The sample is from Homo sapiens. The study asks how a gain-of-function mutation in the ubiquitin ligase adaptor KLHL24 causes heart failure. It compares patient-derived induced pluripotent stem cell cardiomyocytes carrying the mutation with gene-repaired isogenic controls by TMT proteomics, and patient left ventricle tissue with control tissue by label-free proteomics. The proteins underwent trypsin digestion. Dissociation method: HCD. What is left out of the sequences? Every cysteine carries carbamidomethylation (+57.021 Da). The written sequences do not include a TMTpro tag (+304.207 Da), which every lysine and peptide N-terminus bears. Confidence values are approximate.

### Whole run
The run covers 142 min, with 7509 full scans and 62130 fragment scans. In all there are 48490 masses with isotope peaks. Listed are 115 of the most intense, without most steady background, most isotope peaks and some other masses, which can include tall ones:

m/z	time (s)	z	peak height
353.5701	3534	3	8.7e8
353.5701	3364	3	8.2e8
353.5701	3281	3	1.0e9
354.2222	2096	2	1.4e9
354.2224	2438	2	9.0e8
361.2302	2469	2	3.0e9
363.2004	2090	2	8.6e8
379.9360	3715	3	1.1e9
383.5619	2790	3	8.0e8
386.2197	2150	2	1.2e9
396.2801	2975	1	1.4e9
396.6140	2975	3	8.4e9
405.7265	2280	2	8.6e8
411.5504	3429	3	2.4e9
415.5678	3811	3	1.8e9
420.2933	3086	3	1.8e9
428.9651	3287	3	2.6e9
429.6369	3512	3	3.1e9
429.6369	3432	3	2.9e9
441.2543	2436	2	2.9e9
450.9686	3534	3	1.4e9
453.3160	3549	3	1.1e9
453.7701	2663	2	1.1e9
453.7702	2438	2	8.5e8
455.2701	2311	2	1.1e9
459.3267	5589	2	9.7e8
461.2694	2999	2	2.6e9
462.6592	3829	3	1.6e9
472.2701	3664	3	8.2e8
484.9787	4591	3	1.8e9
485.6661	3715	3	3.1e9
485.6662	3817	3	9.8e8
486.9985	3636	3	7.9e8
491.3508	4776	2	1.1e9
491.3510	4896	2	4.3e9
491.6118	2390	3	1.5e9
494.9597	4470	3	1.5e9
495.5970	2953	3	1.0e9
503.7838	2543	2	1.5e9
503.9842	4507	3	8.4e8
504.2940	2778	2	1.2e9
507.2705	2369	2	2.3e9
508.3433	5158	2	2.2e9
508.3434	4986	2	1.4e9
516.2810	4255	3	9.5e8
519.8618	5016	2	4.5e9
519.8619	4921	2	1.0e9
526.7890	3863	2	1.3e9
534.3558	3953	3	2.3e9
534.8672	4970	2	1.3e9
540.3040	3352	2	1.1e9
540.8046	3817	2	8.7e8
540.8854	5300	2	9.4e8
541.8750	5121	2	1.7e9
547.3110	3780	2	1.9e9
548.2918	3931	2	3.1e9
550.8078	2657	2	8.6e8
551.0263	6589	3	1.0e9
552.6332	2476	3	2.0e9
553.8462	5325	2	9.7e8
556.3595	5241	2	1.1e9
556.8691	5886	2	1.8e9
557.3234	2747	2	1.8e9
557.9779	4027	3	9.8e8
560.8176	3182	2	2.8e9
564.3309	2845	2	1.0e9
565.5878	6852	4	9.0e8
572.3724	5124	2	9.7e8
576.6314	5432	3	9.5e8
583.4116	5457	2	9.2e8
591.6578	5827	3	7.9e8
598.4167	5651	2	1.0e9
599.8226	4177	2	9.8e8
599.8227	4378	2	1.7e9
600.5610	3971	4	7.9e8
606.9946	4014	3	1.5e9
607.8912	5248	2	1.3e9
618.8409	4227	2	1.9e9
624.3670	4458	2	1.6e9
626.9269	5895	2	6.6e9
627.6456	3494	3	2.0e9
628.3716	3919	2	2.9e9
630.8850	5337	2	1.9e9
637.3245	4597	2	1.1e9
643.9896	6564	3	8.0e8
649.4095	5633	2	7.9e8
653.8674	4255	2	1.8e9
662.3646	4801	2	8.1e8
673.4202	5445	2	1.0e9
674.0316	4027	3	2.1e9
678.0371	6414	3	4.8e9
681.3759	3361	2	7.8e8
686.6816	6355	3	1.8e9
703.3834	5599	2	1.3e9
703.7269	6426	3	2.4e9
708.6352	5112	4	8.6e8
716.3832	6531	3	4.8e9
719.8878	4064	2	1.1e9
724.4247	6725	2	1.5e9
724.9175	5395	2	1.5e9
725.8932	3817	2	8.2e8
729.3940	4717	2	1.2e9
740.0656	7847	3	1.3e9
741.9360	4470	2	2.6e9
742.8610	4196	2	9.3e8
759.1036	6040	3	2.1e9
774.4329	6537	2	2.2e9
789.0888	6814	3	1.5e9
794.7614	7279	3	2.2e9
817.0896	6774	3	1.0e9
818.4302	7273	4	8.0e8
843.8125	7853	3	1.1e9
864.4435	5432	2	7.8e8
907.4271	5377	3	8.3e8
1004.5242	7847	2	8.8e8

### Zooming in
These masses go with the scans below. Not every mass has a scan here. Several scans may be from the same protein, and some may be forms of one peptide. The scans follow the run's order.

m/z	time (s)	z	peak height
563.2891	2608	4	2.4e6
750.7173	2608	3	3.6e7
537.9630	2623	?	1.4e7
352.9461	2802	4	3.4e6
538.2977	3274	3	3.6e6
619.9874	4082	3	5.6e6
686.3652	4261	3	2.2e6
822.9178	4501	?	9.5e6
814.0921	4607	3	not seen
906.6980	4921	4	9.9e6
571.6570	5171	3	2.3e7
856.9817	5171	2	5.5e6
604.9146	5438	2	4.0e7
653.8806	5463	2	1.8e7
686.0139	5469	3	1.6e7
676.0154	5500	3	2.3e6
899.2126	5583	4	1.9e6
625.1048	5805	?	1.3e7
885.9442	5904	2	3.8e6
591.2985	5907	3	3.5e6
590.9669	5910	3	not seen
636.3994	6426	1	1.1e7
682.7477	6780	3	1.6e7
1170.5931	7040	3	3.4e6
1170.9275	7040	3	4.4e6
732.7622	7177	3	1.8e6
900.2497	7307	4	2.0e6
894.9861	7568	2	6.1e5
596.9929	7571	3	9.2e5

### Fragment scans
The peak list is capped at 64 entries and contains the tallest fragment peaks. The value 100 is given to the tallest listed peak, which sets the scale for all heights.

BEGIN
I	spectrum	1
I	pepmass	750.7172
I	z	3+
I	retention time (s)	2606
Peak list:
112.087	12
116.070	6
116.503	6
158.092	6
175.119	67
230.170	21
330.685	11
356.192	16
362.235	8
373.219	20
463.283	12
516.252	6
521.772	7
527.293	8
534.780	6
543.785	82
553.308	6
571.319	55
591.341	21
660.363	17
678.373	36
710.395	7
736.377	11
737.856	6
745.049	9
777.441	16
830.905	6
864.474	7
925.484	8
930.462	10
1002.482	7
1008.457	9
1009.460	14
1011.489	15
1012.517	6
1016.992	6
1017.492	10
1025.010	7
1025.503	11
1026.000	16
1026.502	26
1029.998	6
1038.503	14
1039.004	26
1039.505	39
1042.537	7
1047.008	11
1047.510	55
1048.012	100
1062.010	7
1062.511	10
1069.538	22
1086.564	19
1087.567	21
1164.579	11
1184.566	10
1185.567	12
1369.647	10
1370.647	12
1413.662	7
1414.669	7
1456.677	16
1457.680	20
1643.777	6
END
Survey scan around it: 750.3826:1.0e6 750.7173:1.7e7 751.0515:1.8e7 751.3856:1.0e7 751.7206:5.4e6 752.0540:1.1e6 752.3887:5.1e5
Interpretation: GTQSVSGQDGSSQRPTPTR
Conf.: 99%
Assignments: 175.12 -> y1 | 373.22 -> y3 | 571.32 -> y5 | 1086.56 -> y10 | 543.79 -> y10^2 | 362.24 -> b1 | 463.28 -> b2 | 591.34 -> b3 | 678.37 -> b4 | 777.44 -> b5 | 864.47 -> b6 | 1164.58 -> b9 | 158.09 -> y1-NH3 | 356.19 -> y3-NH3 | 553.31 -> y5-H2O | 710.40 -> y6-NH3 | 925.48 -> y8-NH3 | 1012.52 -> y9-NH3 | 1069.54 -> y10-NH3 | 534.78 -> y10-H2O^2 | 1184.57 -> y11-NH3 | 1369.65 -> y13-NH3 | 1456.68 -> y14-NH3 | 660.36 -> b4-H2O | 930.46 -> b16-H2O^2 | 1030.00 -> b18-NH3^2 | 745.05 -> prec-NH3^3 | 112.09 -> imm. R-NH3 | 1087.57 -> y10 isotope | 1185.57 -> y11-NH3 isotope | 1370.65 -> y13-NH3 isotope | 1457.68 -> y14-NH3 isotope

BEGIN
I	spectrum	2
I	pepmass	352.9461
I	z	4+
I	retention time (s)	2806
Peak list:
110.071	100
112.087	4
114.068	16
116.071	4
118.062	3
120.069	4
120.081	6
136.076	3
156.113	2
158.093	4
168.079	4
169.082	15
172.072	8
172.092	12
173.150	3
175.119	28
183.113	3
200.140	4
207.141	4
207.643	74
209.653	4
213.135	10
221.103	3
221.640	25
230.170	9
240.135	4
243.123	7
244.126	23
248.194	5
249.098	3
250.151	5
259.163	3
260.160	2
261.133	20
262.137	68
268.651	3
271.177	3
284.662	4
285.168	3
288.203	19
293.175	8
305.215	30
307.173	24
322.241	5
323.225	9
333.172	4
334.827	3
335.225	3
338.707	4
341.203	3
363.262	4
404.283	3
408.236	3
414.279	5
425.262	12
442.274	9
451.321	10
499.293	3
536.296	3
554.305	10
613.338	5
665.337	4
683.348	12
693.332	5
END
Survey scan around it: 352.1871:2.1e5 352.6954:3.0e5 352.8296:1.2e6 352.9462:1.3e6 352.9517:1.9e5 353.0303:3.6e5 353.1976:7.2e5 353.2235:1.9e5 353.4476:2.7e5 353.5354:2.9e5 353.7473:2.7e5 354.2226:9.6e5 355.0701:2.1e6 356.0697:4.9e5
Interpretation: HGNIEEHLR
Conf.: 99%
Assignments: 175.12 -> y1 | 288.20 -> y2 | 425.26 -> y3 | 213.14 -> y3^2 | 554.31 -> y4 | 683.35 -> y5 | 442.27 -> b1 | 221.64 -> b1^2 | 499.29 -> b2 | 250.15 -> b2^2 | 613.34 -> b3 | 307.17 -> b3^2 | 158.09 -> y1-NH3 | 271.18 -> y2-NH3 | 408.24 -> y3-NH3 | 536.30 -> y4-H2O | 268.65 -> y4-H2O^2 | 665.34 -> y5-H2O | 333.17 -> y5-H2O^2 | 414.28 -> a1 | 172.07 -> internal GN | 110.07 -> imm. H | 112.09 -> imm. R-NH3 | 305.22 -> whole tag

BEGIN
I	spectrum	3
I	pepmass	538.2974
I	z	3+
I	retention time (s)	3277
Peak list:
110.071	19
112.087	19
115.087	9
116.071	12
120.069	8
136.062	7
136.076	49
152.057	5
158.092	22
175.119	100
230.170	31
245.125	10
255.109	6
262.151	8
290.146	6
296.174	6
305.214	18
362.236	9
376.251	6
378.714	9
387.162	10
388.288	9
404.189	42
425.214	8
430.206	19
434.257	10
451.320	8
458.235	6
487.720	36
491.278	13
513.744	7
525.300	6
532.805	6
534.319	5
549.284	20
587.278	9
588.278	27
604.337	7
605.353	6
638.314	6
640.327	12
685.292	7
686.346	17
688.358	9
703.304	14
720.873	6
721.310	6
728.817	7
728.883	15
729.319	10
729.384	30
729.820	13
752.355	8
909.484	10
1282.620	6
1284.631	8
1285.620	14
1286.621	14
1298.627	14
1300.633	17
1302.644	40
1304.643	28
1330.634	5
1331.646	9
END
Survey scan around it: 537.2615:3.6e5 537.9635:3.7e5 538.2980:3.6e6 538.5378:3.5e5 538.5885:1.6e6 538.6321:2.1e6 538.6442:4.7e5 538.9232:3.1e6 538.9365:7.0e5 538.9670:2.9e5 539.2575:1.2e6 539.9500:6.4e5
Interpretation: EDIKDNDR
Conf.: 99%
Assignments: 175.12 -> y1 | 290.15 -> y2 | 404.19 -> y3 | 532.81 -> y6^2 | 434.26 -> b1 | 549.28 -> b2 | 605.35 -> b5^2 | 158.09 -> y1-NH3 | 387.16 -> y3-NH3 | 112.09 -> imm. R-NH3 | 305.21 -> whole tag
Probable co-eluting peptide: GYDDRDYYSR, charge 3, m/z 538.59; its peaks: 262.15 -> y2 | 425.21 -> y3 | 525.30 -> b2 | 588.28 -> y4 | 640.33 -> b3 | 703.30 -> y5

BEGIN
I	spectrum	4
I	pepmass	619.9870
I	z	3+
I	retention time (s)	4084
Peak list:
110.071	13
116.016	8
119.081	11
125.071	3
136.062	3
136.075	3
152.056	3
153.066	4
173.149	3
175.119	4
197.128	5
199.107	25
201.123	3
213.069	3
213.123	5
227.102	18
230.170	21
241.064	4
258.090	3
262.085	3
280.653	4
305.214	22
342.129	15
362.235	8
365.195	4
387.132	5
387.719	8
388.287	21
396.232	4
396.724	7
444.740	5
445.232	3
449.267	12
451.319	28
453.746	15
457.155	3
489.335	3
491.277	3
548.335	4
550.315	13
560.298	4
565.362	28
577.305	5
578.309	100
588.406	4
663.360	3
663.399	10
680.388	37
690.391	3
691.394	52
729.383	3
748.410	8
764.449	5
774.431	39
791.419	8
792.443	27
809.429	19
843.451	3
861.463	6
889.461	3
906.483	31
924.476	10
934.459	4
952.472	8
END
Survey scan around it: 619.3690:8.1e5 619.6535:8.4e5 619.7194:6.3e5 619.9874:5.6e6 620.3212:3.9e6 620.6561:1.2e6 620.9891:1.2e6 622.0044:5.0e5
Interpretation: GSELTCPEDNK
Conf.: 99%
Assignments: 451.32 -> y1 | 565.36 -> y2 | 680.39 -> y3 | 809.43 -> y4 | 906.48 -> y5 | 453.75 -> y5^2 | 362.24 -> b1 | 449.27 -> b2 | 578.31 -> b3 | 691.39 -> b4 | 792.44 -> b5 | 952.47 -> b6 | 548.34 -> y2-NH3 | 663.36 -> y3-NH3 | 791.42 -> y4-H2O | 889.46 -> y5-NH3 | 444.74 -> y5-H2O^2 | 445.23 -> y5-NH3^2 | 560.30 -> b3-H2O | 774.43 -> b5-H2O | 934.46 -> b6-H2O | 550.32 -> a3 | 663.40 -> a4 | 764.45 -> a5 | 924.48 -> a6 | 199.11 -> internal PE-CO | 227.10 -> internal PE | 258.09 -> internal CP | 262.09 -> internal TC | 342.13 -> internal PED | 387.13 -> internal CPE | 305.21 -> whole tag

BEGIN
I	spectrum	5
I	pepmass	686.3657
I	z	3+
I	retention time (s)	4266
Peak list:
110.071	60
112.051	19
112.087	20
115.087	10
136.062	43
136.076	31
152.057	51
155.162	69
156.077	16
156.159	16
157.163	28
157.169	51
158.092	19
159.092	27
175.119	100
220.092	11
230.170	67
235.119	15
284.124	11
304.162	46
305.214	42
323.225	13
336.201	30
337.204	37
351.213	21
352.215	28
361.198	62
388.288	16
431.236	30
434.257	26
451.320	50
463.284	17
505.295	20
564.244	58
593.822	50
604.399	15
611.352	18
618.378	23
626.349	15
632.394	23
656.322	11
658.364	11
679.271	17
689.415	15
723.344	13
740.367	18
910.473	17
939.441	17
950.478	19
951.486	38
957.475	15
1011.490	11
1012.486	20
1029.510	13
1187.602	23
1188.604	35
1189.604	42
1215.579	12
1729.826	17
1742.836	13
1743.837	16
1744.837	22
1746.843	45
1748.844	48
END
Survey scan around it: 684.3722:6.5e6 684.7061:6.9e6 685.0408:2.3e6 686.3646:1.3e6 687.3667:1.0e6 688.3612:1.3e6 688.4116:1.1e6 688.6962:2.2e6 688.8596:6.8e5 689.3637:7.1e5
Interpretation: EALAQKEDMEER
Conf.: 99%
Assignments: 175.12 -> y1 | 304.16 -> y2 | 564.24 -> y4 | 679.27 -> y5 | 434.26 -> b1 | 505.30 -> b2 | 618.38 -> b3 | 689.42 -> b4 | 158.09 -> y1-NH3 | 112.09 -> imm. R-NH3 | 305.21 -> whole tag

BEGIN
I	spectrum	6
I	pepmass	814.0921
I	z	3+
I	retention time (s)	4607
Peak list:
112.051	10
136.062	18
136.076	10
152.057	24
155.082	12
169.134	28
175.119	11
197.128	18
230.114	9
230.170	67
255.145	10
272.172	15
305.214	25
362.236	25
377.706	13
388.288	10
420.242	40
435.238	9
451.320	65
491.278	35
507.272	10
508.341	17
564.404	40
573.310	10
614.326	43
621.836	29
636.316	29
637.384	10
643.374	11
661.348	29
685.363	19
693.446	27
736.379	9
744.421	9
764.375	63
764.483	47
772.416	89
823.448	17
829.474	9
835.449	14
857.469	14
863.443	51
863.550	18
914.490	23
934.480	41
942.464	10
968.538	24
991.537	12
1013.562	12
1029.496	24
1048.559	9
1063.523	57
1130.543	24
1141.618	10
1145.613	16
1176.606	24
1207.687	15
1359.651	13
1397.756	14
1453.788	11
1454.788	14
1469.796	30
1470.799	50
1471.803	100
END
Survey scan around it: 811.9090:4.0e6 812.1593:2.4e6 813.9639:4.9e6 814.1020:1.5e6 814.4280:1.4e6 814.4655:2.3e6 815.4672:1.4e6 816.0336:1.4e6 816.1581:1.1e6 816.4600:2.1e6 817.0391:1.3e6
Interpretation: GPPSEPVLTQTSEQAPSSAPR
Conf.: 99%
Assignments: 175.12 -> y1 | 272.17 -> y2 | 614.33 -> y6 | 685.36 -> y7 | 942.46 -> y9 | 1029.50 -> y10 | 1130.54 -> y11 | 1359.65 -> y13 | 362.24 -> b1 | 643.37 -> b4 | 772.42 -> b5 | 968.54 -> b7 | 255.15 -> y2-NH3 | 744.42 -> a5 | 305.21 -> whole tag

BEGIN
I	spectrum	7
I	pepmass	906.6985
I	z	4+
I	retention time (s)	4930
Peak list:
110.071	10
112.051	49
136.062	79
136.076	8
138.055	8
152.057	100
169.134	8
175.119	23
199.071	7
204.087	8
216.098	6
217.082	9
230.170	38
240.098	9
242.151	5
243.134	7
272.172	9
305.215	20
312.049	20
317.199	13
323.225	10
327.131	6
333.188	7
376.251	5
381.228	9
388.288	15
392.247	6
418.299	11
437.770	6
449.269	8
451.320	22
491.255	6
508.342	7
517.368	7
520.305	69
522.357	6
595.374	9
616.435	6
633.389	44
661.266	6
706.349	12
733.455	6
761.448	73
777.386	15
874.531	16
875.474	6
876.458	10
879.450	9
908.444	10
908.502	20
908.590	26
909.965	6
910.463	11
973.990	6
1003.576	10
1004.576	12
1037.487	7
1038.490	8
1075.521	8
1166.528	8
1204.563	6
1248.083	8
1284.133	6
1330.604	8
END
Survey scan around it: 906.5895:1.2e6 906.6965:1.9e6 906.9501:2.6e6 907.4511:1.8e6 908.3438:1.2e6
Interpretation: SGALQIEQSEESDQGKYECVATNSAGTR
Conf.: 90%
Assignments: 175.12 -> y1 | 333.19 -> y3 | 491.26 -> y5 | 706.35 -> y7 | 777.39 -> y8 | 876.46 -> y9 | 392.25 -> b1 | 449.27 -> b2 | 520.31 -> b3 | 633.39 -> b4 | 761.45 -> b5 | 874.53 -> b6 | 1003.58 -> b7 | 733.46 -> a5 | 216.10 -> internal SAG | 242.15 -> internal GAL | 136.08 -> imm. Y | 305.22 -> whole tag

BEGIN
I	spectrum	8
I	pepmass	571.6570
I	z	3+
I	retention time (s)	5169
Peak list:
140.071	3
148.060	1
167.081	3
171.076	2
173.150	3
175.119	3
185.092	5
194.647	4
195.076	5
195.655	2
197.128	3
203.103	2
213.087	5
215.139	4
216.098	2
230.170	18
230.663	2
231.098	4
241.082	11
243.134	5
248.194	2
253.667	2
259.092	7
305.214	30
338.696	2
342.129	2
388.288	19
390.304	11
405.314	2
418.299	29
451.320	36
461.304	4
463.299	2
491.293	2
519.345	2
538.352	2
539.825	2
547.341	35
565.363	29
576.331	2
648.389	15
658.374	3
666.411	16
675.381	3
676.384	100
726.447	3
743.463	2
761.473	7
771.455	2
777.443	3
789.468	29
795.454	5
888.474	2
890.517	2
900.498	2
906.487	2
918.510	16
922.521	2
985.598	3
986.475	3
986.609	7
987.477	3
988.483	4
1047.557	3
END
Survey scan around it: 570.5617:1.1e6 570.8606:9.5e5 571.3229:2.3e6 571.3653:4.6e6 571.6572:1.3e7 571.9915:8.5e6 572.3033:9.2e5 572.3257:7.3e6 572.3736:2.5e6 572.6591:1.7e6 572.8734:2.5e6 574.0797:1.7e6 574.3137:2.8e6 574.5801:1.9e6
Interpretation: IEELEETNK
Conf.: 99%
Assignments: 451.32 -> y1 | 565.36 -> y2 | 666.41 -> y3 | 795.45 -> y4 | 418.30 -> b1 | 547.34 -> b2 | 676.38 -> b3 | 789.47 -> b4 | 918.51 -> b5 | 1047.56 -> b6 | 777.44 -> y4-H2O | 906.49 -> y5-H2O | 658.37 -> b3-H2O | 771.46 -> b4-H2O | 900.50 -> b5-H2O | 390.30 -> a1 | 519.35 -> a2 | 648.39 -> a3 | 761.47 -> a4 | 890.52 -> a5 | 203.10 -> internal ET-CO | 213.09 -> internal ET-H2O | 215.14 -> internal EL-CO | 216.10 -> internal TN | 231.10 -> internal ET | 241.08 -> internal EE-H2O | 243.13 -> internal EL | 259.09 -> internal EE | 305.21 -> whole tag

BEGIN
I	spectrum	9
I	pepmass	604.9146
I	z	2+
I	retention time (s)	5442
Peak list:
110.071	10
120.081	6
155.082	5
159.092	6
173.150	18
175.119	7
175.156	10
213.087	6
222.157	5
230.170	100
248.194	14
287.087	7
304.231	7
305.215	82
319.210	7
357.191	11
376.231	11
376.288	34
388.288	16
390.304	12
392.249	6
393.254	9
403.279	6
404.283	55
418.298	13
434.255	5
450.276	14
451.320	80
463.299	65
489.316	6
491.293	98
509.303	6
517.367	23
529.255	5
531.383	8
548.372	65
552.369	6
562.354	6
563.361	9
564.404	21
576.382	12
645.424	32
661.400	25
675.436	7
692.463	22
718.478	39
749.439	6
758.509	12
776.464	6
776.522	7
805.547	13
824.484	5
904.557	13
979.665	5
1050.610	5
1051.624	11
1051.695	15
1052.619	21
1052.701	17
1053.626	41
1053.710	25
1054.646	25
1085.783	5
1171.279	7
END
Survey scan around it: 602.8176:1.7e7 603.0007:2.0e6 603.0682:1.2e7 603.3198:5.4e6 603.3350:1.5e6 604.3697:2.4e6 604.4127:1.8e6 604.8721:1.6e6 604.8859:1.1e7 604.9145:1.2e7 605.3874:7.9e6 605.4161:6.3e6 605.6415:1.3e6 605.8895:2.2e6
Interpretation: none found

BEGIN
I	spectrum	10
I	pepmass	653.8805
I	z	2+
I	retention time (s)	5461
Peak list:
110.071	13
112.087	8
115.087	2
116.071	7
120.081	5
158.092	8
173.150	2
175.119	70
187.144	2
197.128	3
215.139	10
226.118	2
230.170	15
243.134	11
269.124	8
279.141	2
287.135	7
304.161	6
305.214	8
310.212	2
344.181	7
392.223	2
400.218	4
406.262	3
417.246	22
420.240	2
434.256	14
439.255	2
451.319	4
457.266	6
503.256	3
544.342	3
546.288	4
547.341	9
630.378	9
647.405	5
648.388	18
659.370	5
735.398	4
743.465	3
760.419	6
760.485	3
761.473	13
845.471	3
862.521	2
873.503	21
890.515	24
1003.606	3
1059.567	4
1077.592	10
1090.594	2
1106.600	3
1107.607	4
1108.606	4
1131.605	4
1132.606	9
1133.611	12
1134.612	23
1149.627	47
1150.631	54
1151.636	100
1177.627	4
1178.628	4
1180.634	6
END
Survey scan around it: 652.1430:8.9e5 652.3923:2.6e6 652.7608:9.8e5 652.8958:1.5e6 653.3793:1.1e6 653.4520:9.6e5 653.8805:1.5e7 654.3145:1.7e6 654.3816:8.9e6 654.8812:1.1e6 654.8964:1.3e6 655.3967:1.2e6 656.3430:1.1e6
Interpretation: ELTLEIER
Conf.: 99%
Assignments: 175.12 -> y1 | 304.16 -> y2 | 417.25 -> y3 | 546.29 -> y4 | 659.37 -> y5 | 760.42 -> y6 | 873.50 -> y7 | 434.26 -> b1 | 547.34 -> b2 | 648.39 -> b3 | 761.47 -> b4 | 890.52 -> b5 | 1003.61 -> b6 | 158.09 -> y1-NH3 | 287.14 -> y2-NH3 | 400.22 -> y3-NH3 | 630.38 -> b3-H2O | 743.47 -> b4-H2O | 406.26 -> a1 | 862.52 -> a5 | 344.18 -> internal TLE | 457.27 -> internal LTLE | 112.09 -> imm. R-NH3 | 305.21 -> whole tag

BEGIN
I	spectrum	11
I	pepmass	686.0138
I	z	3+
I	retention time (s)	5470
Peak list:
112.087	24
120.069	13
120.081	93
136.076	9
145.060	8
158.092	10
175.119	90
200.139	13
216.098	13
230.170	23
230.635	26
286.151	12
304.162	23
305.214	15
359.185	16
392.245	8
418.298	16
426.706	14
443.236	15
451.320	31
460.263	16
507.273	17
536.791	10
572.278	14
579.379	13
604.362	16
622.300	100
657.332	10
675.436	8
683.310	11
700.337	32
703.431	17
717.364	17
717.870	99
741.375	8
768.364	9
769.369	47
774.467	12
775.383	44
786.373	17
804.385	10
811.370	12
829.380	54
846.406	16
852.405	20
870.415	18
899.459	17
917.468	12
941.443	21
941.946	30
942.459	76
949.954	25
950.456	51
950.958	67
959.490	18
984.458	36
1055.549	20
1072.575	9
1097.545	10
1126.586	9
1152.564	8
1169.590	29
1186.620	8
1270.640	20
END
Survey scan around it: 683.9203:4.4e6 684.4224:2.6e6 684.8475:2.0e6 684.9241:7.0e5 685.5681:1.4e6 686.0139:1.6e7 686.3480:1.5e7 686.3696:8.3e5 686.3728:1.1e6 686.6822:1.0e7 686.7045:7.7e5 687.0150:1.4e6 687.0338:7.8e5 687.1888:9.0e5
Interpretation: SDDFTNLLEQERER
Conf.: 99%
Assignments: 175.12 -> y1 | 304.16 -> y2 | 460.26 -> y3 | 230.64 -> y3^2 | 717.36 -> y5 | 359.19 -> y5^2 | 846.41 -> y6 | 959.49 -> y7 | 1072.58 -> y8 | 536.79 -> y8^2 | 1186.62 -> y9 | 717.87 -> y11^2 | 775.38 -> y12^2 | 392.25 -> b1 | 507.27 -> b2 | 622.30 -> b3 | 769.37 -> b4 | 870.42 -> b5 | 984.46 -> b6 | 1097.55 -> b7 | 158.09 -> y1-NH3 | 286.15 -> y2-H2O | 443.24 -> y3-NH3 | 572.28 -> y4-NH3 | 700.34 -> y5-NH3 | 829.38 -> y6-NH3 | 942.46 -> y7-NH3 | 1055.55 -> y8-NH3 | 1169.59 -> y9-NH3 | 1270.64 -> y10-NH3 | 852.41 -> b5-H2O | 741.38 -> a4 | 216.10 -> internal TN | 112.09 -> imm. R-NH3 | 120.08 -> imm. F | 305.21 -> whole tag

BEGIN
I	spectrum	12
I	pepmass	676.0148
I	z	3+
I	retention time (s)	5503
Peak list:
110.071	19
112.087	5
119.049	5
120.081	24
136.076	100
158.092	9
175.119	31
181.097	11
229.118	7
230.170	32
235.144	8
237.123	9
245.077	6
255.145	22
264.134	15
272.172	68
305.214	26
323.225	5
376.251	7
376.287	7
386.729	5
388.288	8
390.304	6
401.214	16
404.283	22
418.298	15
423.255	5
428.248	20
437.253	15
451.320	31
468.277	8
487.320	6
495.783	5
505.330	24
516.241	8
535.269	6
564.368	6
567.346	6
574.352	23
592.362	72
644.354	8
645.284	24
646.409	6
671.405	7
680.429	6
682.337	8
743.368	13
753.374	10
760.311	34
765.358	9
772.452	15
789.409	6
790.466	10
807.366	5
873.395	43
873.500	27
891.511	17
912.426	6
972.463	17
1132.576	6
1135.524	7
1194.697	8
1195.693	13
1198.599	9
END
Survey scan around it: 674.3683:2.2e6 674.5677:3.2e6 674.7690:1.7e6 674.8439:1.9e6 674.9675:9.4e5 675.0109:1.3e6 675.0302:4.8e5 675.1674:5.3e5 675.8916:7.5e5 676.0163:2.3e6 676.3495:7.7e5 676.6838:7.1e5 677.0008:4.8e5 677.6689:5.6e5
Interpretation: VTSPTTYVLDEDEPR
Conf.: 99%
Assignments: 175.12 -> y1 | 272.17 -> y2 | 401.21 -> y3 | 516.24 -> y4 | 645.28 -> y5 | 760.31 -> y6 | 873.40 -> y7 | 972.46 -> y8 | 1135.52 -> y9 | 404.28 -> b1 | 505.33 -> b2 | 592.36 -> b3 | 790.47 -> b5 | 891.51 -> b6 | 158.09 -> y1-NH3 | 255.15 -> y2-NH3 | 487.32 -> b2-H2O | 574.35 -> b3-H2O | 671.41 -> b4-H2O | 772.45 -> b5-H2O | 873.50 -> b6-H2O | 376.29 -> a1 | 564.37 -> a3 | 229.12 -> internal LD | 245.08 -> internal DE | 112.09 -> imm. R-NH3 | 136.08 -> imm. Y | 305.21 -> whole tag

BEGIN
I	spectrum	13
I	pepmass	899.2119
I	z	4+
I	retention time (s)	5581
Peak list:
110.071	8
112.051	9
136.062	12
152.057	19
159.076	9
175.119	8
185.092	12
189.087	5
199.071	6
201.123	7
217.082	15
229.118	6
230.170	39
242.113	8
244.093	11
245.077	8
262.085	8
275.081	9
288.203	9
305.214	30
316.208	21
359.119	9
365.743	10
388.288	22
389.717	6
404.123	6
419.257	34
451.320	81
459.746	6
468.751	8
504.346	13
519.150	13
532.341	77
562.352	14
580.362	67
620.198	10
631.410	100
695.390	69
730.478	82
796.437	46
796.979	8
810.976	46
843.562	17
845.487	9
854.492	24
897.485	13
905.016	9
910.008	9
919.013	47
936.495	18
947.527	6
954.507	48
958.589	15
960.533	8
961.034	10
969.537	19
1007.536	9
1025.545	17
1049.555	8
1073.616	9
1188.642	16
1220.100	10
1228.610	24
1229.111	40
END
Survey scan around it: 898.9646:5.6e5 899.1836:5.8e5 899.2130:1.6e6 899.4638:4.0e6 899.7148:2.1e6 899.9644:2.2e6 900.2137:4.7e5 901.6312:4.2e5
Interpretation: NIVVIDDDKSETCNEDLAGTTDEK
Conf.: 99%
Assignments: 451.32 -> y1 | 580.36 -> y2 | 695.39 -> y3 | 796.44 -> y4 | 897.49 -> y5 | 954.51 -> y6 | 1025.55 -> y7 | 419.26 -> b1 | 532.34 -> b2 | 631.41 -> b3 | 730.48 -> b4 | 843.56 -> b5 | 958.59 -> b6 | 1073.62 -> b7 | 1188.64 -> b8 | 810.98 -> b9^2 | 854.49 -> b10^2 | 919.01 -> b11^2 | 969.54 -> b12^2 | 1049.56 -> b13^2 | 1228.61 -> b16^2 | 562.35 -> y2-H2O | 389.72 -> y4-H2O^2 | 936.50 -> y6-H2O | 468.75 -> y6-H2O^2 | 1007.54 -> y7-H2O | 845.49 -> b10-H2O^2 | 910.01 -> b11-H2O^2 | 960.53 -> b12-H2O^2 | 1220.10 -> b16-NH3^2 | 504.35 -> a2 | 159.08 -> internal GT | 189.09 -> internal SE-CO | 199.07 -> internal SE-H2O | 201.12 -> internal ID-CO | 217.08 -> internal SE | 229.12 -> internal ID | 244.09 -> internal NE | 245.08 -> internal ED | 262.09 -> internal TC | 275.08 -> internal CN | 359.12 -> internal NED | 404.12 -> internal CNE | 519.15 -> internal CNED | 305.21 -> whole tag | 961.03 -> b12-H2O^2 isotope | 1229.11 -> b16^2 isotope

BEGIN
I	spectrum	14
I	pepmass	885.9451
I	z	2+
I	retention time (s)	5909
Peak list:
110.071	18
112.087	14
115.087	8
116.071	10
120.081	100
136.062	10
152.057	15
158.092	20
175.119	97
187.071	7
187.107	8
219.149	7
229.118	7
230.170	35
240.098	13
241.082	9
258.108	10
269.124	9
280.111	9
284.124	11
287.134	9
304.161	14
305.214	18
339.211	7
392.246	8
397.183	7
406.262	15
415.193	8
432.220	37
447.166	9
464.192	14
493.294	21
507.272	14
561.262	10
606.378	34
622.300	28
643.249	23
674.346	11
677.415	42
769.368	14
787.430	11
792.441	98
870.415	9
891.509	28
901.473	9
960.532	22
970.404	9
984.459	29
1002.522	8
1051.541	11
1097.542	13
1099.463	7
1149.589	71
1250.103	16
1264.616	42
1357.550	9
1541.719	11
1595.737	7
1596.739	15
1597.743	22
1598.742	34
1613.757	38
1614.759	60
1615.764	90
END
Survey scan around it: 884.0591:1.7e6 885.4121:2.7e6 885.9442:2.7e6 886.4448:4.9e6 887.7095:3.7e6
Compared with scan 11, the neutral mass is about 285.14 Da lighter. The peaks in common include scan 11's b2, b3, b4, b5, b6, b7, y1 and y2. Moved by the same mass: that scan's y5 to 432.22 (y3 here), y6 to 561.26 (y4 here), y7 to 674.35 (y5 here), y8 to 787.43 (y6 here), y9 to 901.47 (y7 here).
Interpretation: SDDFTNLLEQER
Conf.: 99%
Assignments: 175.12 -> y1 | 304.16 -> y2 | 432.22 -> y3 | 561.26 -> y4 | 674.35 -> y5 | 787.43 -> y6 | 901.47 -> y7 | 1002.52 -> y8 | 1149.59 -> y9 | 1264.62 -> y10 | 392.25 -> b1 | 507.27 -> b2 | 622.30 -> b3 | 769.37 -> b4 | 870.42 -> b5 | 984.46 -> b6 | 1097.54 -> b7 | 158.09 -> y1-NH3 | 287.13 -> y2-NH3 | 415.19 -> y3-NH3 | 240.10 -> internal EQ-H2O | 258.11 -> internal EQ | 112.09 -> imm. R-NH3 | 120.08 -> imm. F | 305.21 -> whole tag

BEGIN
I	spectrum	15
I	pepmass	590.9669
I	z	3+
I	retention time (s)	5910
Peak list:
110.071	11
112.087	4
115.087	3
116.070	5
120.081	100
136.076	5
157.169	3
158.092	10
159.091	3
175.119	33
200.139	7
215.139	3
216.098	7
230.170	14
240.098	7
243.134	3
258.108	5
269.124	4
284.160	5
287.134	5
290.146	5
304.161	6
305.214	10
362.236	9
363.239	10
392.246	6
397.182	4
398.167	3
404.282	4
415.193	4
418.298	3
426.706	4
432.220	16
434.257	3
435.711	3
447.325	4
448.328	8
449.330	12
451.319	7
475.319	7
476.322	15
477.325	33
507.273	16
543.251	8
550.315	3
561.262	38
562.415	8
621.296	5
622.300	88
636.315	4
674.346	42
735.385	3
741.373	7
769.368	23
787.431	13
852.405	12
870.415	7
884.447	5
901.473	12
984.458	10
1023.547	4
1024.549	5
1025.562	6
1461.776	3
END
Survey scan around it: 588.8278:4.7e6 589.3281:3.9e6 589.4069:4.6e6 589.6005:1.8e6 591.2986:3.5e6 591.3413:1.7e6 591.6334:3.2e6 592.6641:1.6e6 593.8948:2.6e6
The same neutral mass as scan 14, in a different charge state and at about the same time. Recurring here: scan 14's b6, y1, y2, y3, y4, y5, y6 and y7.
Interpretation: SDDFTNLLEQER
Conf.: 99%
Assignments: 175.12 -> y1 | 304.16 -> y2 | 432.22 -> y3 | 561.26 -> y4 | 674.35 -> y5 | 787.43 -> y6 | 901.47 -> y7 | 392.25 -> b1 | 507.27 -> b2 | 622.30 -> b3 | 769.37 -> b4 | 870.42 -> b5 | 984.46 -> b6 | 158.09 -> y1-NH3 | 287.13 -> y2-NH3 | 415.19 -> y3-NH3 | 543.25 -> y4-H2O | 884.45 -> y7-NH3 | 852.41 -> b5-H2O | 741.37 -> a4 | 215.14 -> internal LE-CO | 216.10 -> internal TN | 240.10 -> internal EQ-H2O | 243.13 -> internal LE | 258.11 -> internal EQ | 112.09 -> imm. R-NH3 | 120.08 -> imm. F | 305.21 -> whole tag

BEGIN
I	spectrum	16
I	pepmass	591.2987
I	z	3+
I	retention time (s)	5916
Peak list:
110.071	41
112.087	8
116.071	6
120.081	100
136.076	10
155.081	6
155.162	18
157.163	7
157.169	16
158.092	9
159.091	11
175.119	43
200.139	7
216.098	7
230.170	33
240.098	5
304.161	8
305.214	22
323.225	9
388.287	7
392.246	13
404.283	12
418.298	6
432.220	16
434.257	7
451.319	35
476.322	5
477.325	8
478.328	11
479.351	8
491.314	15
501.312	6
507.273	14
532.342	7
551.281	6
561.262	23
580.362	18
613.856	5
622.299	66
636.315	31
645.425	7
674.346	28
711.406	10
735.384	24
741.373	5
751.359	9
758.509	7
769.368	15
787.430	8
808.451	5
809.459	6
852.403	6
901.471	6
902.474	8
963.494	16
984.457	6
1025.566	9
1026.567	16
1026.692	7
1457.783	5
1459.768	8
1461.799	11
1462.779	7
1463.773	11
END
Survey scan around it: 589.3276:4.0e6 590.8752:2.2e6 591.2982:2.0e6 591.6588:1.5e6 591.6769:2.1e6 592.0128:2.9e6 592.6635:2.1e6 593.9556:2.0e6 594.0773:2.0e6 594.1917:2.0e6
Interpretation: SDDFTNLLEQER as its M+1 isotope
Conf.: 99%
Assignments: 175.12 -> y1 | 304.16 -> y2 | 432.22 -> y3 | 561.26 -> y4 | 674.35 -> y5 | 787.43 -> y6 | 901.47 -> y7 | 392.25 -> b1 | 507.27 -> b2 | 622.30 -> b3 | 769.37 -> b4 | 984.46 -> b6 | 158.09 -> y1-NH3 | 751.36 -> b4-H2O | 852.40 -> b5-H2O | 741.37 -> a4 | 112.09 -> imm. R-NH3 | 120.08 -> imm. F | 305.21 -> whole tag | 902.47 -> y7 isotope

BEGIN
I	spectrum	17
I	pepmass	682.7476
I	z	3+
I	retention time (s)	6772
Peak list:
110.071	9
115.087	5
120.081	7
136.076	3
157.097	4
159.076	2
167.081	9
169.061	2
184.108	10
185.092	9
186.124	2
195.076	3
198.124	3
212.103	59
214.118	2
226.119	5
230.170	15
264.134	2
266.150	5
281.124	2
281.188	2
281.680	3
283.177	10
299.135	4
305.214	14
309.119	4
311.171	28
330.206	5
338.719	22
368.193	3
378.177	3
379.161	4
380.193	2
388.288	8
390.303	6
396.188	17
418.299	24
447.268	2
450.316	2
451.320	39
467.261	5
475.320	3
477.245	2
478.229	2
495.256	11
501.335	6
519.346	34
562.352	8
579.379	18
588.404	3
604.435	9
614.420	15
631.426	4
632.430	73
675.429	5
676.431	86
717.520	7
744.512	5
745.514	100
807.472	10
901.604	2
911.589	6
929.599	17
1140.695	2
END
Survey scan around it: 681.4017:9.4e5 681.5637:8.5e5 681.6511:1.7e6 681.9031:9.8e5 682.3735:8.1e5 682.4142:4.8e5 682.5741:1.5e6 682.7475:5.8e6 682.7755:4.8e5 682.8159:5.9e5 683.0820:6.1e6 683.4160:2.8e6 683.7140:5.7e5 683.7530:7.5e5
Interpretation: ITIIPSPNVMPQK
Conf.: 99%
Assignments: 451.32 -> y1 | 579.38 -> y2 | 676.43 -> y3 | 338.72 -> y3^2 | 807.47 -> y4 | 418.30 -> b1 | 519.35 -> b2 | 632.43 -> b3 | 745.51 -> b4 | 929.60 -> b6 | 1140.70 -> b8 | 562.35 -> y2-NH3 | 281.68 -> y2-NH3^2 | 330.21 -> y3-NH3^2 | 501.34 -> b2-H2O | 614.42 -> b3-H2O | 911.59 -> b6-H2O | 390.30 -> a1 | 604.44 -> a3 | 717.52 -> a4 | 901.60 -> a6 | 157.10 -> internal PS-CO | 167.08 -> internal PS-H2O | 184.11 -> internal PN-CO | 185.09 -> internal PS | 186.12 -> internal NV-CO | 198.12 -> internal PQ-CO | 212.10 -> internal PN | 214.12 -> internal NV | 226.12 -> internal PQ | 281.12 -> internal SPN-H2O | 299.14 -> internal SPN | 311.17 -> internal PNV | 396.19 -> internal PSPN | 495.26 -> internal PSPNV | 305.21 -> whole tag

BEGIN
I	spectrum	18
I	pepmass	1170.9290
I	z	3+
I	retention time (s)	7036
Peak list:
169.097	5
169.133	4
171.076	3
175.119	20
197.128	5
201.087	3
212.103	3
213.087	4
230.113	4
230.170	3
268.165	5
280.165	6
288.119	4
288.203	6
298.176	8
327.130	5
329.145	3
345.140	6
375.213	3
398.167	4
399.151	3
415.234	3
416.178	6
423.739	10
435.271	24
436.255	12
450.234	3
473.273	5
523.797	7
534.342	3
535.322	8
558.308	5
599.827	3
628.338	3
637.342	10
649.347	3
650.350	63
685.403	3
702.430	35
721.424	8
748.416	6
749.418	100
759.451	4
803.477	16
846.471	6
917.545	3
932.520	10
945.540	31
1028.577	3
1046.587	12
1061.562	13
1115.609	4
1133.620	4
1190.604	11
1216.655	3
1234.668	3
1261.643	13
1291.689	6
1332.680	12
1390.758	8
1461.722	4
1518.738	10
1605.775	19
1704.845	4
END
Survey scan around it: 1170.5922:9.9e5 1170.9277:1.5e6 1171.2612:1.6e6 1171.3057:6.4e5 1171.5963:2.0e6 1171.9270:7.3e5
Interpretation: MVDVPVTSTGVQTDAVSGEAAEEETPAVFIR as its M+1 isotope
Conf.: 99%
Assignments: 175.12 -> y1 | 288.20 -> y2 | 435.27 -> y3 | 534.34 -> y4 | 702.43 -> y6 | 803.48 -> y7 | 932.52 -> y8 | 1061.56 -> y9 | 1190.60 -> y10 | 1261.64 -> y11 | 1332.68 -> y12 | 1461.72 -> y13 | 1518.74 -> y14 | 1605.78 -> y15 | 1704.85 -> y16 | 436.26 -> b1 | 535.32 -> b2 | 650.35 -> b3 | 749.42 -> b4 | 846.47 -> b5 | 945.54 -> b6 | 1046.59 -> b7 | 1133.62 -> b8 | 1234.67 -> b9 | 1291.69 -> b10 | 1390.76 -> b11 | 685.40 -> y6-NH3 | 1028.58 -> b7-H2O | 1115.61 -> b8-H2O | 1216.66 -> b9-H2O | 721.42 -> a4 | 917.55 -> a6 | 169.10 -> internal PA | 169.13 -> internal VP-CO | 197.13 -> internal VP | 201.09 -> internal EA | 212.10 -> internal QT-H2O | 230.11 -> internal QT | 268.17 -> internal PAV | 280.17 -> internal PVT-H2O | 288.12 -> internal TDA | 298.18 -> internal PVT | 327.13 -> internal QTD-H2O | 329.15 -> internal GEAA | 345.14 -> internal QTD | 415.23 -> internal PAVF | 416.18 -> internal QTDA

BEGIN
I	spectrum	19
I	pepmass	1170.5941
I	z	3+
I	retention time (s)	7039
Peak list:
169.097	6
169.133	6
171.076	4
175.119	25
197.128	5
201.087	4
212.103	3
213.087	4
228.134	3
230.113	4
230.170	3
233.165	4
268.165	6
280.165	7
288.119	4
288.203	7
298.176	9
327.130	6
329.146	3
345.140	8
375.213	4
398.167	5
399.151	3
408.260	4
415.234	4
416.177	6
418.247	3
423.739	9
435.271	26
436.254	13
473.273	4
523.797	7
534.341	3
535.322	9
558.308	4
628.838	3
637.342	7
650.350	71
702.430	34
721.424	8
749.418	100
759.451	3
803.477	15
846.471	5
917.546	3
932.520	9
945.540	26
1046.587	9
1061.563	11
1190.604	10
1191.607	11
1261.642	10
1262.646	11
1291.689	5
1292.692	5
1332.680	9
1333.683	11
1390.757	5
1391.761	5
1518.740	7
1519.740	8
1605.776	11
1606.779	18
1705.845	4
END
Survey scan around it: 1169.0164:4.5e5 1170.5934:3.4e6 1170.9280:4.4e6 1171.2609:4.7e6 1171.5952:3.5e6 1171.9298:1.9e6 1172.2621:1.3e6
Interpretation: MVDVPVTSTGVQTDAVSGEAAEEETPAVFIR
Conf.: 99%
Assignments: 175.12 -> y1 | 288.20 -> y2 | 435.27 -> y3 | 534.34 -> y4 | 702.43 -> y6 | 803.48 -> y7 | 932.52 -> y8 | 1061.56 -> y9 | 1190.60 -> y10 | 1261.64 -> y11 | 1332.68 -> y12 | 1518.74 -> y14 | 1605.78 -> y15 | 436.25 -> b1 | 535.32 -> b2 | 650.35 -> b3 | 749.42 -> b4 | 846.47 -> b5 | 945.54 -> b6 | 1046.59 -> b7 | 1291.69 -> b10 | 1390.76 -> b11 | 418.25 -> y3-NH3 | 408.26 -> a1 | 721.42 -> a4 | 917.55 -> a6 | 169.10 -> internal PA | 169.13 -> internal VP-CO | 197.13 -> internal VP | 201.09 -> internal EA | 212.10 -> internal QT-H2O | 228.13 -> internal VQ | 230.11 -> internal QT | 268.17 -> internal PAV | 280.17 -> internal PVT-H2O | 288.12 -> internal TDA | 298.18 -> internal PVT | 327.13 -> internal QTD-H2O | 329.15 -> internal GEAA | 345.14 -> internal QTD | 415.23 -> internal PAVF | 416.18 -> internal QTDA | 1191.61 -> y10 isotope | 1262.65 -> y11 isotope | 1292.69 -> b10 isotope | 1333.68 -> y12 isotope | 1391.76 -> b11 isotope | 1519.74 -> y14 isotope | 1606.78 -> y15 isotope

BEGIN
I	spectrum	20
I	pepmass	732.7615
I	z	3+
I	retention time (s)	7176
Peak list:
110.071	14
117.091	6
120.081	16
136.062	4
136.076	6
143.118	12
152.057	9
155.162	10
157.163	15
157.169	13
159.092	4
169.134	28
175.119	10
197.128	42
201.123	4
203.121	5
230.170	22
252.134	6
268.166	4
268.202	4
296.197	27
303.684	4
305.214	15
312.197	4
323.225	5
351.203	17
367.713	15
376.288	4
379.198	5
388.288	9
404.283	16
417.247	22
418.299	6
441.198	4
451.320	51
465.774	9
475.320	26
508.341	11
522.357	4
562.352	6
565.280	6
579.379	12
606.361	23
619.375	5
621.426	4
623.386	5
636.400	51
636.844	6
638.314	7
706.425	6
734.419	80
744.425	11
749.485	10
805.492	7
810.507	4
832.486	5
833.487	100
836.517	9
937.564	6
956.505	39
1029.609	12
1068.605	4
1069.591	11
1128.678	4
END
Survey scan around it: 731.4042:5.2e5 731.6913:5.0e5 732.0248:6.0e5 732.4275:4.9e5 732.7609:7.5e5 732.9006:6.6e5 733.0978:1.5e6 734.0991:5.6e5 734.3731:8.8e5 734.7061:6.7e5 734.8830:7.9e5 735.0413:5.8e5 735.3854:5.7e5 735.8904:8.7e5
Interpretation: VAMQVPVVMTSLGQK
Conf.: 99%
Assignments: 451.32 -> y1 | 579.38 -> y2 | 636.40 -> y3 | 749.49 -> y4 | 836.52 -> y5 | 937.56 -> y6 | 1068.61 -> y7 | 404.28 -> b1 | 475.32 -> b2 | 606.36 -> b3 | 734.42 -> b4 | 833.49 -> b5 | 1029.61 -> b7 | 1128.68 -> b8 | 562.35 -> y2-NH3 | 619.38 -> y3-NH3 | 376.29 -> a1 | 706.43 -> a4 | 805.49 -> a5 | 169.13 -> internal VP-CO | 197.13 -> internal VP | 201.12 -> internal SL | 296.20 -> internal VPV | 305.21 -> whole tag

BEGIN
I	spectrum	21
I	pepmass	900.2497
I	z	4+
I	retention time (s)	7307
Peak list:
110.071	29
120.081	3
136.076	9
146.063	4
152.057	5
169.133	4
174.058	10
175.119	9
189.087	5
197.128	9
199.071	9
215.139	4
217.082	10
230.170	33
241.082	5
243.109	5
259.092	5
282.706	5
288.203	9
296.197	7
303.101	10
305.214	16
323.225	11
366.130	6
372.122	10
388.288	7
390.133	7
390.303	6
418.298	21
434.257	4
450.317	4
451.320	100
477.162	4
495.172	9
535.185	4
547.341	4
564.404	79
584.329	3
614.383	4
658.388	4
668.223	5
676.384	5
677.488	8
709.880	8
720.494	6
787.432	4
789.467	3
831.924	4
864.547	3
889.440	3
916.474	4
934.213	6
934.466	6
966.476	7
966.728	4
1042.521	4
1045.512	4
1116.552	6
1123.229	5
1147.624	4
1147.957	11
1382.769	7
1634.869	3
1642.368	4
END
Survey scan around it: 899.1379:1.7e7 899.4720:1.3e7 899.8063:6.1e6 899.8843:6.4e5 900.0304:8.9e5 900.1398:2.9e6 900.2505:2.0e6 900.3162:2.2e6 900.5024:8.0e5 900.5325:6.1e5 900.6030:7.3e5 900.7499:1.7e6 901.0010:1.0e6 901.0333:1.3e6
Against scan 8, the neutral mass is about 1885.02 Da heavier. The peaks in common include scan 8's b1, b2, b3 and b4.
Interpretation: IEELEETNKNLQKAEEELQELR
Conf.: 90%
Assignments: 175.12 -> y1 | 288.20 -> y2 | 658.39 -> y5 | 787.43 -> y6 | 916.47 -> y7 | 1045.51 -> y8 | 1116.55 -> y9 | 418.30 -> b1 | 547.34 -> b2 | 676.38 -> b3 | 789.47 -> b4 | 390.30 -> a1 | 305.21 -> whole tag

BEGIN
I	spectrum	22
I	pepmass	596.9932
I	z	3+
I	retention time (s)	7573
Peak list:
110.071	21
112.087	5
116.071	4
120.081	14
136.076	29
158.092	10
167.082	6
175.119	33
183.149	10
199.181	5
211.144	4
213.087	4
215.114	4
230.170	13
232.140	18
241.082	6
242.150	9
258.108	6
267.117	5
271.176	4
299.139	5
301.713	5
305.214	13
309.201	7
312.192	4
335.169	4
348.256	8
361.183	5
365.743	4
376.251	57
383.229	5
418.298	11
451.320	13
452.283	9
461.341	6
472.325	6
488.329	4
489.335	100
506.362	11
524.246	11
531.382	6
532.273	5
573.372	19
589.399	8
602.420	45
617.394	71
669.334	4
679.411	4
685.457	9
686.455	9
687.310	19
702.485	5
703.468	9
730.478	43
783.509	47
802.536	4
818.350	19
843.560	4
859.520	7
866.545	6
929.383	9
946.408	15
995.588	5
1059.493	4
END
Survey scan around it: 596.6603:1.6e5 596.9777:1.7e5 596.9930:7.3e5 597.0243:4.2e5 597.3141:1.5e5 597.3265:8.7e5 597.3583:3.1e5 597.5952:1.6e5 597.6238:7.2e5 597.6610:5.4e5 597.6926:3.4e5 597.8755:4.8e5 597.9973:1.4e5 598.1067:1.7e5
Interpretation: ALQLLQMYYEGR
Conf.: 99%
Assignments: 175.12 -> y1 | 232.14 -> y2 | 361.18 -> y3 | 524.25 -> y4 | 687.31 -> y5 | 818.35 -> y6 | 946.41 -> y7 | 1059.49 -> y8 | 376.25 -> b1 | 489.34 -> b2 | 617.39 -> b3 | 730.48 -> b4 | 843.56 -> b5 | 158.09 -> y1-NH3 | 215.11 -> y2-NH3 | 929.38 -> y7-NH3 | 348.26 -> a1 | 461.34 -> a2 | 589.40 -> a3 | 702.49 -> a4 | 242.15 -> internal LQ | 112.09 -> imm. R-NH3 | 136.08 -> imm. Y | 305.21 -> whole tag
Probable co-eluting peptide: ALLQEM(+15.99)PLTALLR, charge 3, m/z 597.02; its peaks: 472.33 -> y4 | 573.37 -> y5 | 602.42 -> b3 | 686.46 -> y6 | 783.51 -> y7 | 859.52 -> b5

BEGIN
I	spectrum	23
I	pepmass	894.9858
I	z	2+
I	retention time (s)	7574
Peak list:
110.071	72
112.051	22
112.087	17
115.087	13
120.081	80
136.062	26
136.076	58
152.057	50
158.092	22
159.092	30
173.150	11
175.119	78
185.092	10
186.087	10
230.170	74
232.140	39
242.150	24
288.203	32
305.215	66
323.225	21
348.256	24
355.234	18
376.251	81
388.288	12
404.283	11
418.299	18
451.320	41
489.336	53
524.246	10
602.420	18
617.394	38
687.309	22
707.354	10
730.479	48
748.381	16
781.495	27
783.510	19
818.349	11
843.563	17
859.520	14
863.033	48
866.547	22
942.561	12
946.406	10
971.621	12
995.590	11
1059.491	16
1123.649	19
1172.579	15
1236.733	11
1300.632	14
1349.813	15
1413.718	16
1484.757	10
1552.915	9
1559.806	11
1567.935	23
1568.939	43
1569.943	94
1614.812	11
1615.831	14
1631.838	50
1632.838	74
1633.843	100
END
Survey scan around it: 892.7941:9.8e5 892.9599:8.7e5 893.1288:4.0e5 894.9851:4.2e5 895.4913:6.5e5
The same neutral mass as scan 22, at another charge and at about the same time. Shared peaks include that scan's b5, y1, y2, y4, y5, y6, y7 and y8.
Interpretation: ALQLLQMYYEGR
Conf.: 99%
Assignments: 175.12 -> y1 | 232.14 -> y2 | 524.25 -> y4 | 687.31 -> y5 | 818.35 -> y6 | 946.41 -> y7 | 1059.49 -> y8 | 1172.58 -> y9 | 1300.63 -> y10 | 1413.72 -> y11 | 376.25 -> b1 | 489.34 -> b2 | 617.39 -> b3 | 730.48 -> b4 | 843.56 -> b5 | 971.62 -> b6 | 158.09 -> y1-NH3 | 348.26 -> a1 | 355.23 -> internal LQL | 112.09 -> imm. R-NH3 | 136.08 -> imm. Y | 305.22 -> whole tag

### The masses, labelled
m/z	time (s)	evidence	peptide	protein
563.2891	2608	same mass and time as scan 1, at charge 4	GTQSVSGQDGSSQRPTPTR	FILIP1
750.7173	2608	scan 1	GTQSVSGQDGSSQRPTPTR	FILIP1
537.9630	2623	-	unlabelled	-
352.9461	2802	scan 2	HGNIEEHLR	PPFIA4
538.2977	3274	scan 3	EDIKDNDR	AGTPBP1
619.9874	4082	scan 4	GSELTCPEDNK	FILIP1
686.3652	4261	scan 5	EALAQKEDMEER	PPFIA4
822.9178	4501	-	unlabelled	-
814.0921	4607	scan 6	GPPSEPVLTQTSEQAPSSAPR	PTPRD (or a close relative)
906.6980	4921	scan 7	SGALQIEQSEESDQGKYECVATNSAGTR	PTPRD
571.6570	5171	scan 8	IEELEETNK	FILIP1
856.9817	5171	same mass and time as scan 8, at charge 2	IEELEETNK	FILIP1
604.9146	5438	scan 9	unlabelled	-
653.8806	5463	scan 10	ELTLEIER	FILIP1
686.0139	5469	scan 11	SDDFTNLLEQERER	FILIP1
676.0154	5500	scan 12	VTSPTTYVLDEDEPR	AGTPBP1
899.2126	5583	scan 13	NIVVIDDDKSETCNEDLAGTTDEK	ELF2
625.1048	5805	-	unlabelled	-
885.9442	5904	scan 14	SDDFTNLLEQER	FILIP1
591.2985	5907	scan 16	SDDFTNLLEQER as its M+1 isotope	FILIP1
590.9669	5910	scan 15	SDDFTNLLEQER	FILIP1
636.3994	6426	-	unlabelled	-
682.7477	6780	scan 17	ITIIPSPNVMPQK	FILIP1
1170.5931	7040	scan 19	MVDVPVTSTGVQTDAVSGEAAEEETPAVFIR	FILIP1
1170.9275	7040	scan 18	MVDVPVTSTGVQTDAVSGEAAEEETPAVFIR as its M+1 isotope	FILIP1
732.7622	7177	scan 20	VAMQVPVVMTSLGQK	ELF2
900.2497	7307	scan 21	IEELEETNKNLQKAEEELQELR	FILIP1
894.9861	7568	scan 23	ALQLLQMYYEGR	NAT10
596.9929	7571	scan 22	ALQLLQMYYEGR	NAT10

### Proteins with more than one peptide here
- Scans 1, 4, 8, 10, 11, 14, 15, 16, 17, 18, 19 and 21: 9 peptides of Filamin-A-interacting protein 1 (FILIP1, Q7Z7B0). These scans cover residues 197-210, 342-363, 618-628, 631-638, 795-825, 952-964 and 1141-1159 of its 1213 residues.
- Scans 2 and 5: 2 peptides of Liprin-alpha-4 (PPFIA4, O75335). These scans cover residues 286-297 and 385-393 of its 1185 residues.
- Scans 3 and 12: 2 peptides of Cytosolic carboxypeptidase 1 (AGTPBP1, Q9UPW5). These scans cover residues 500-507 and 1166-1180 of its 1226 residues.
- Scans 6 and 7: 2 peptides of Isoform 2 of Receptor-type tyrosine-protein phosphatase delta (PTPRD, P23468-2). These scans cover residues 180-207 and 389-409 of its 1890 residues. 1 of the peptides could also come from a close relative.
- Scans 13 and 20: 2 peptides of ETS-related transcription factor Elf-2 (ELF2, Q15723). These scans cover residues 295-318 and 390-404 of its 593 residues.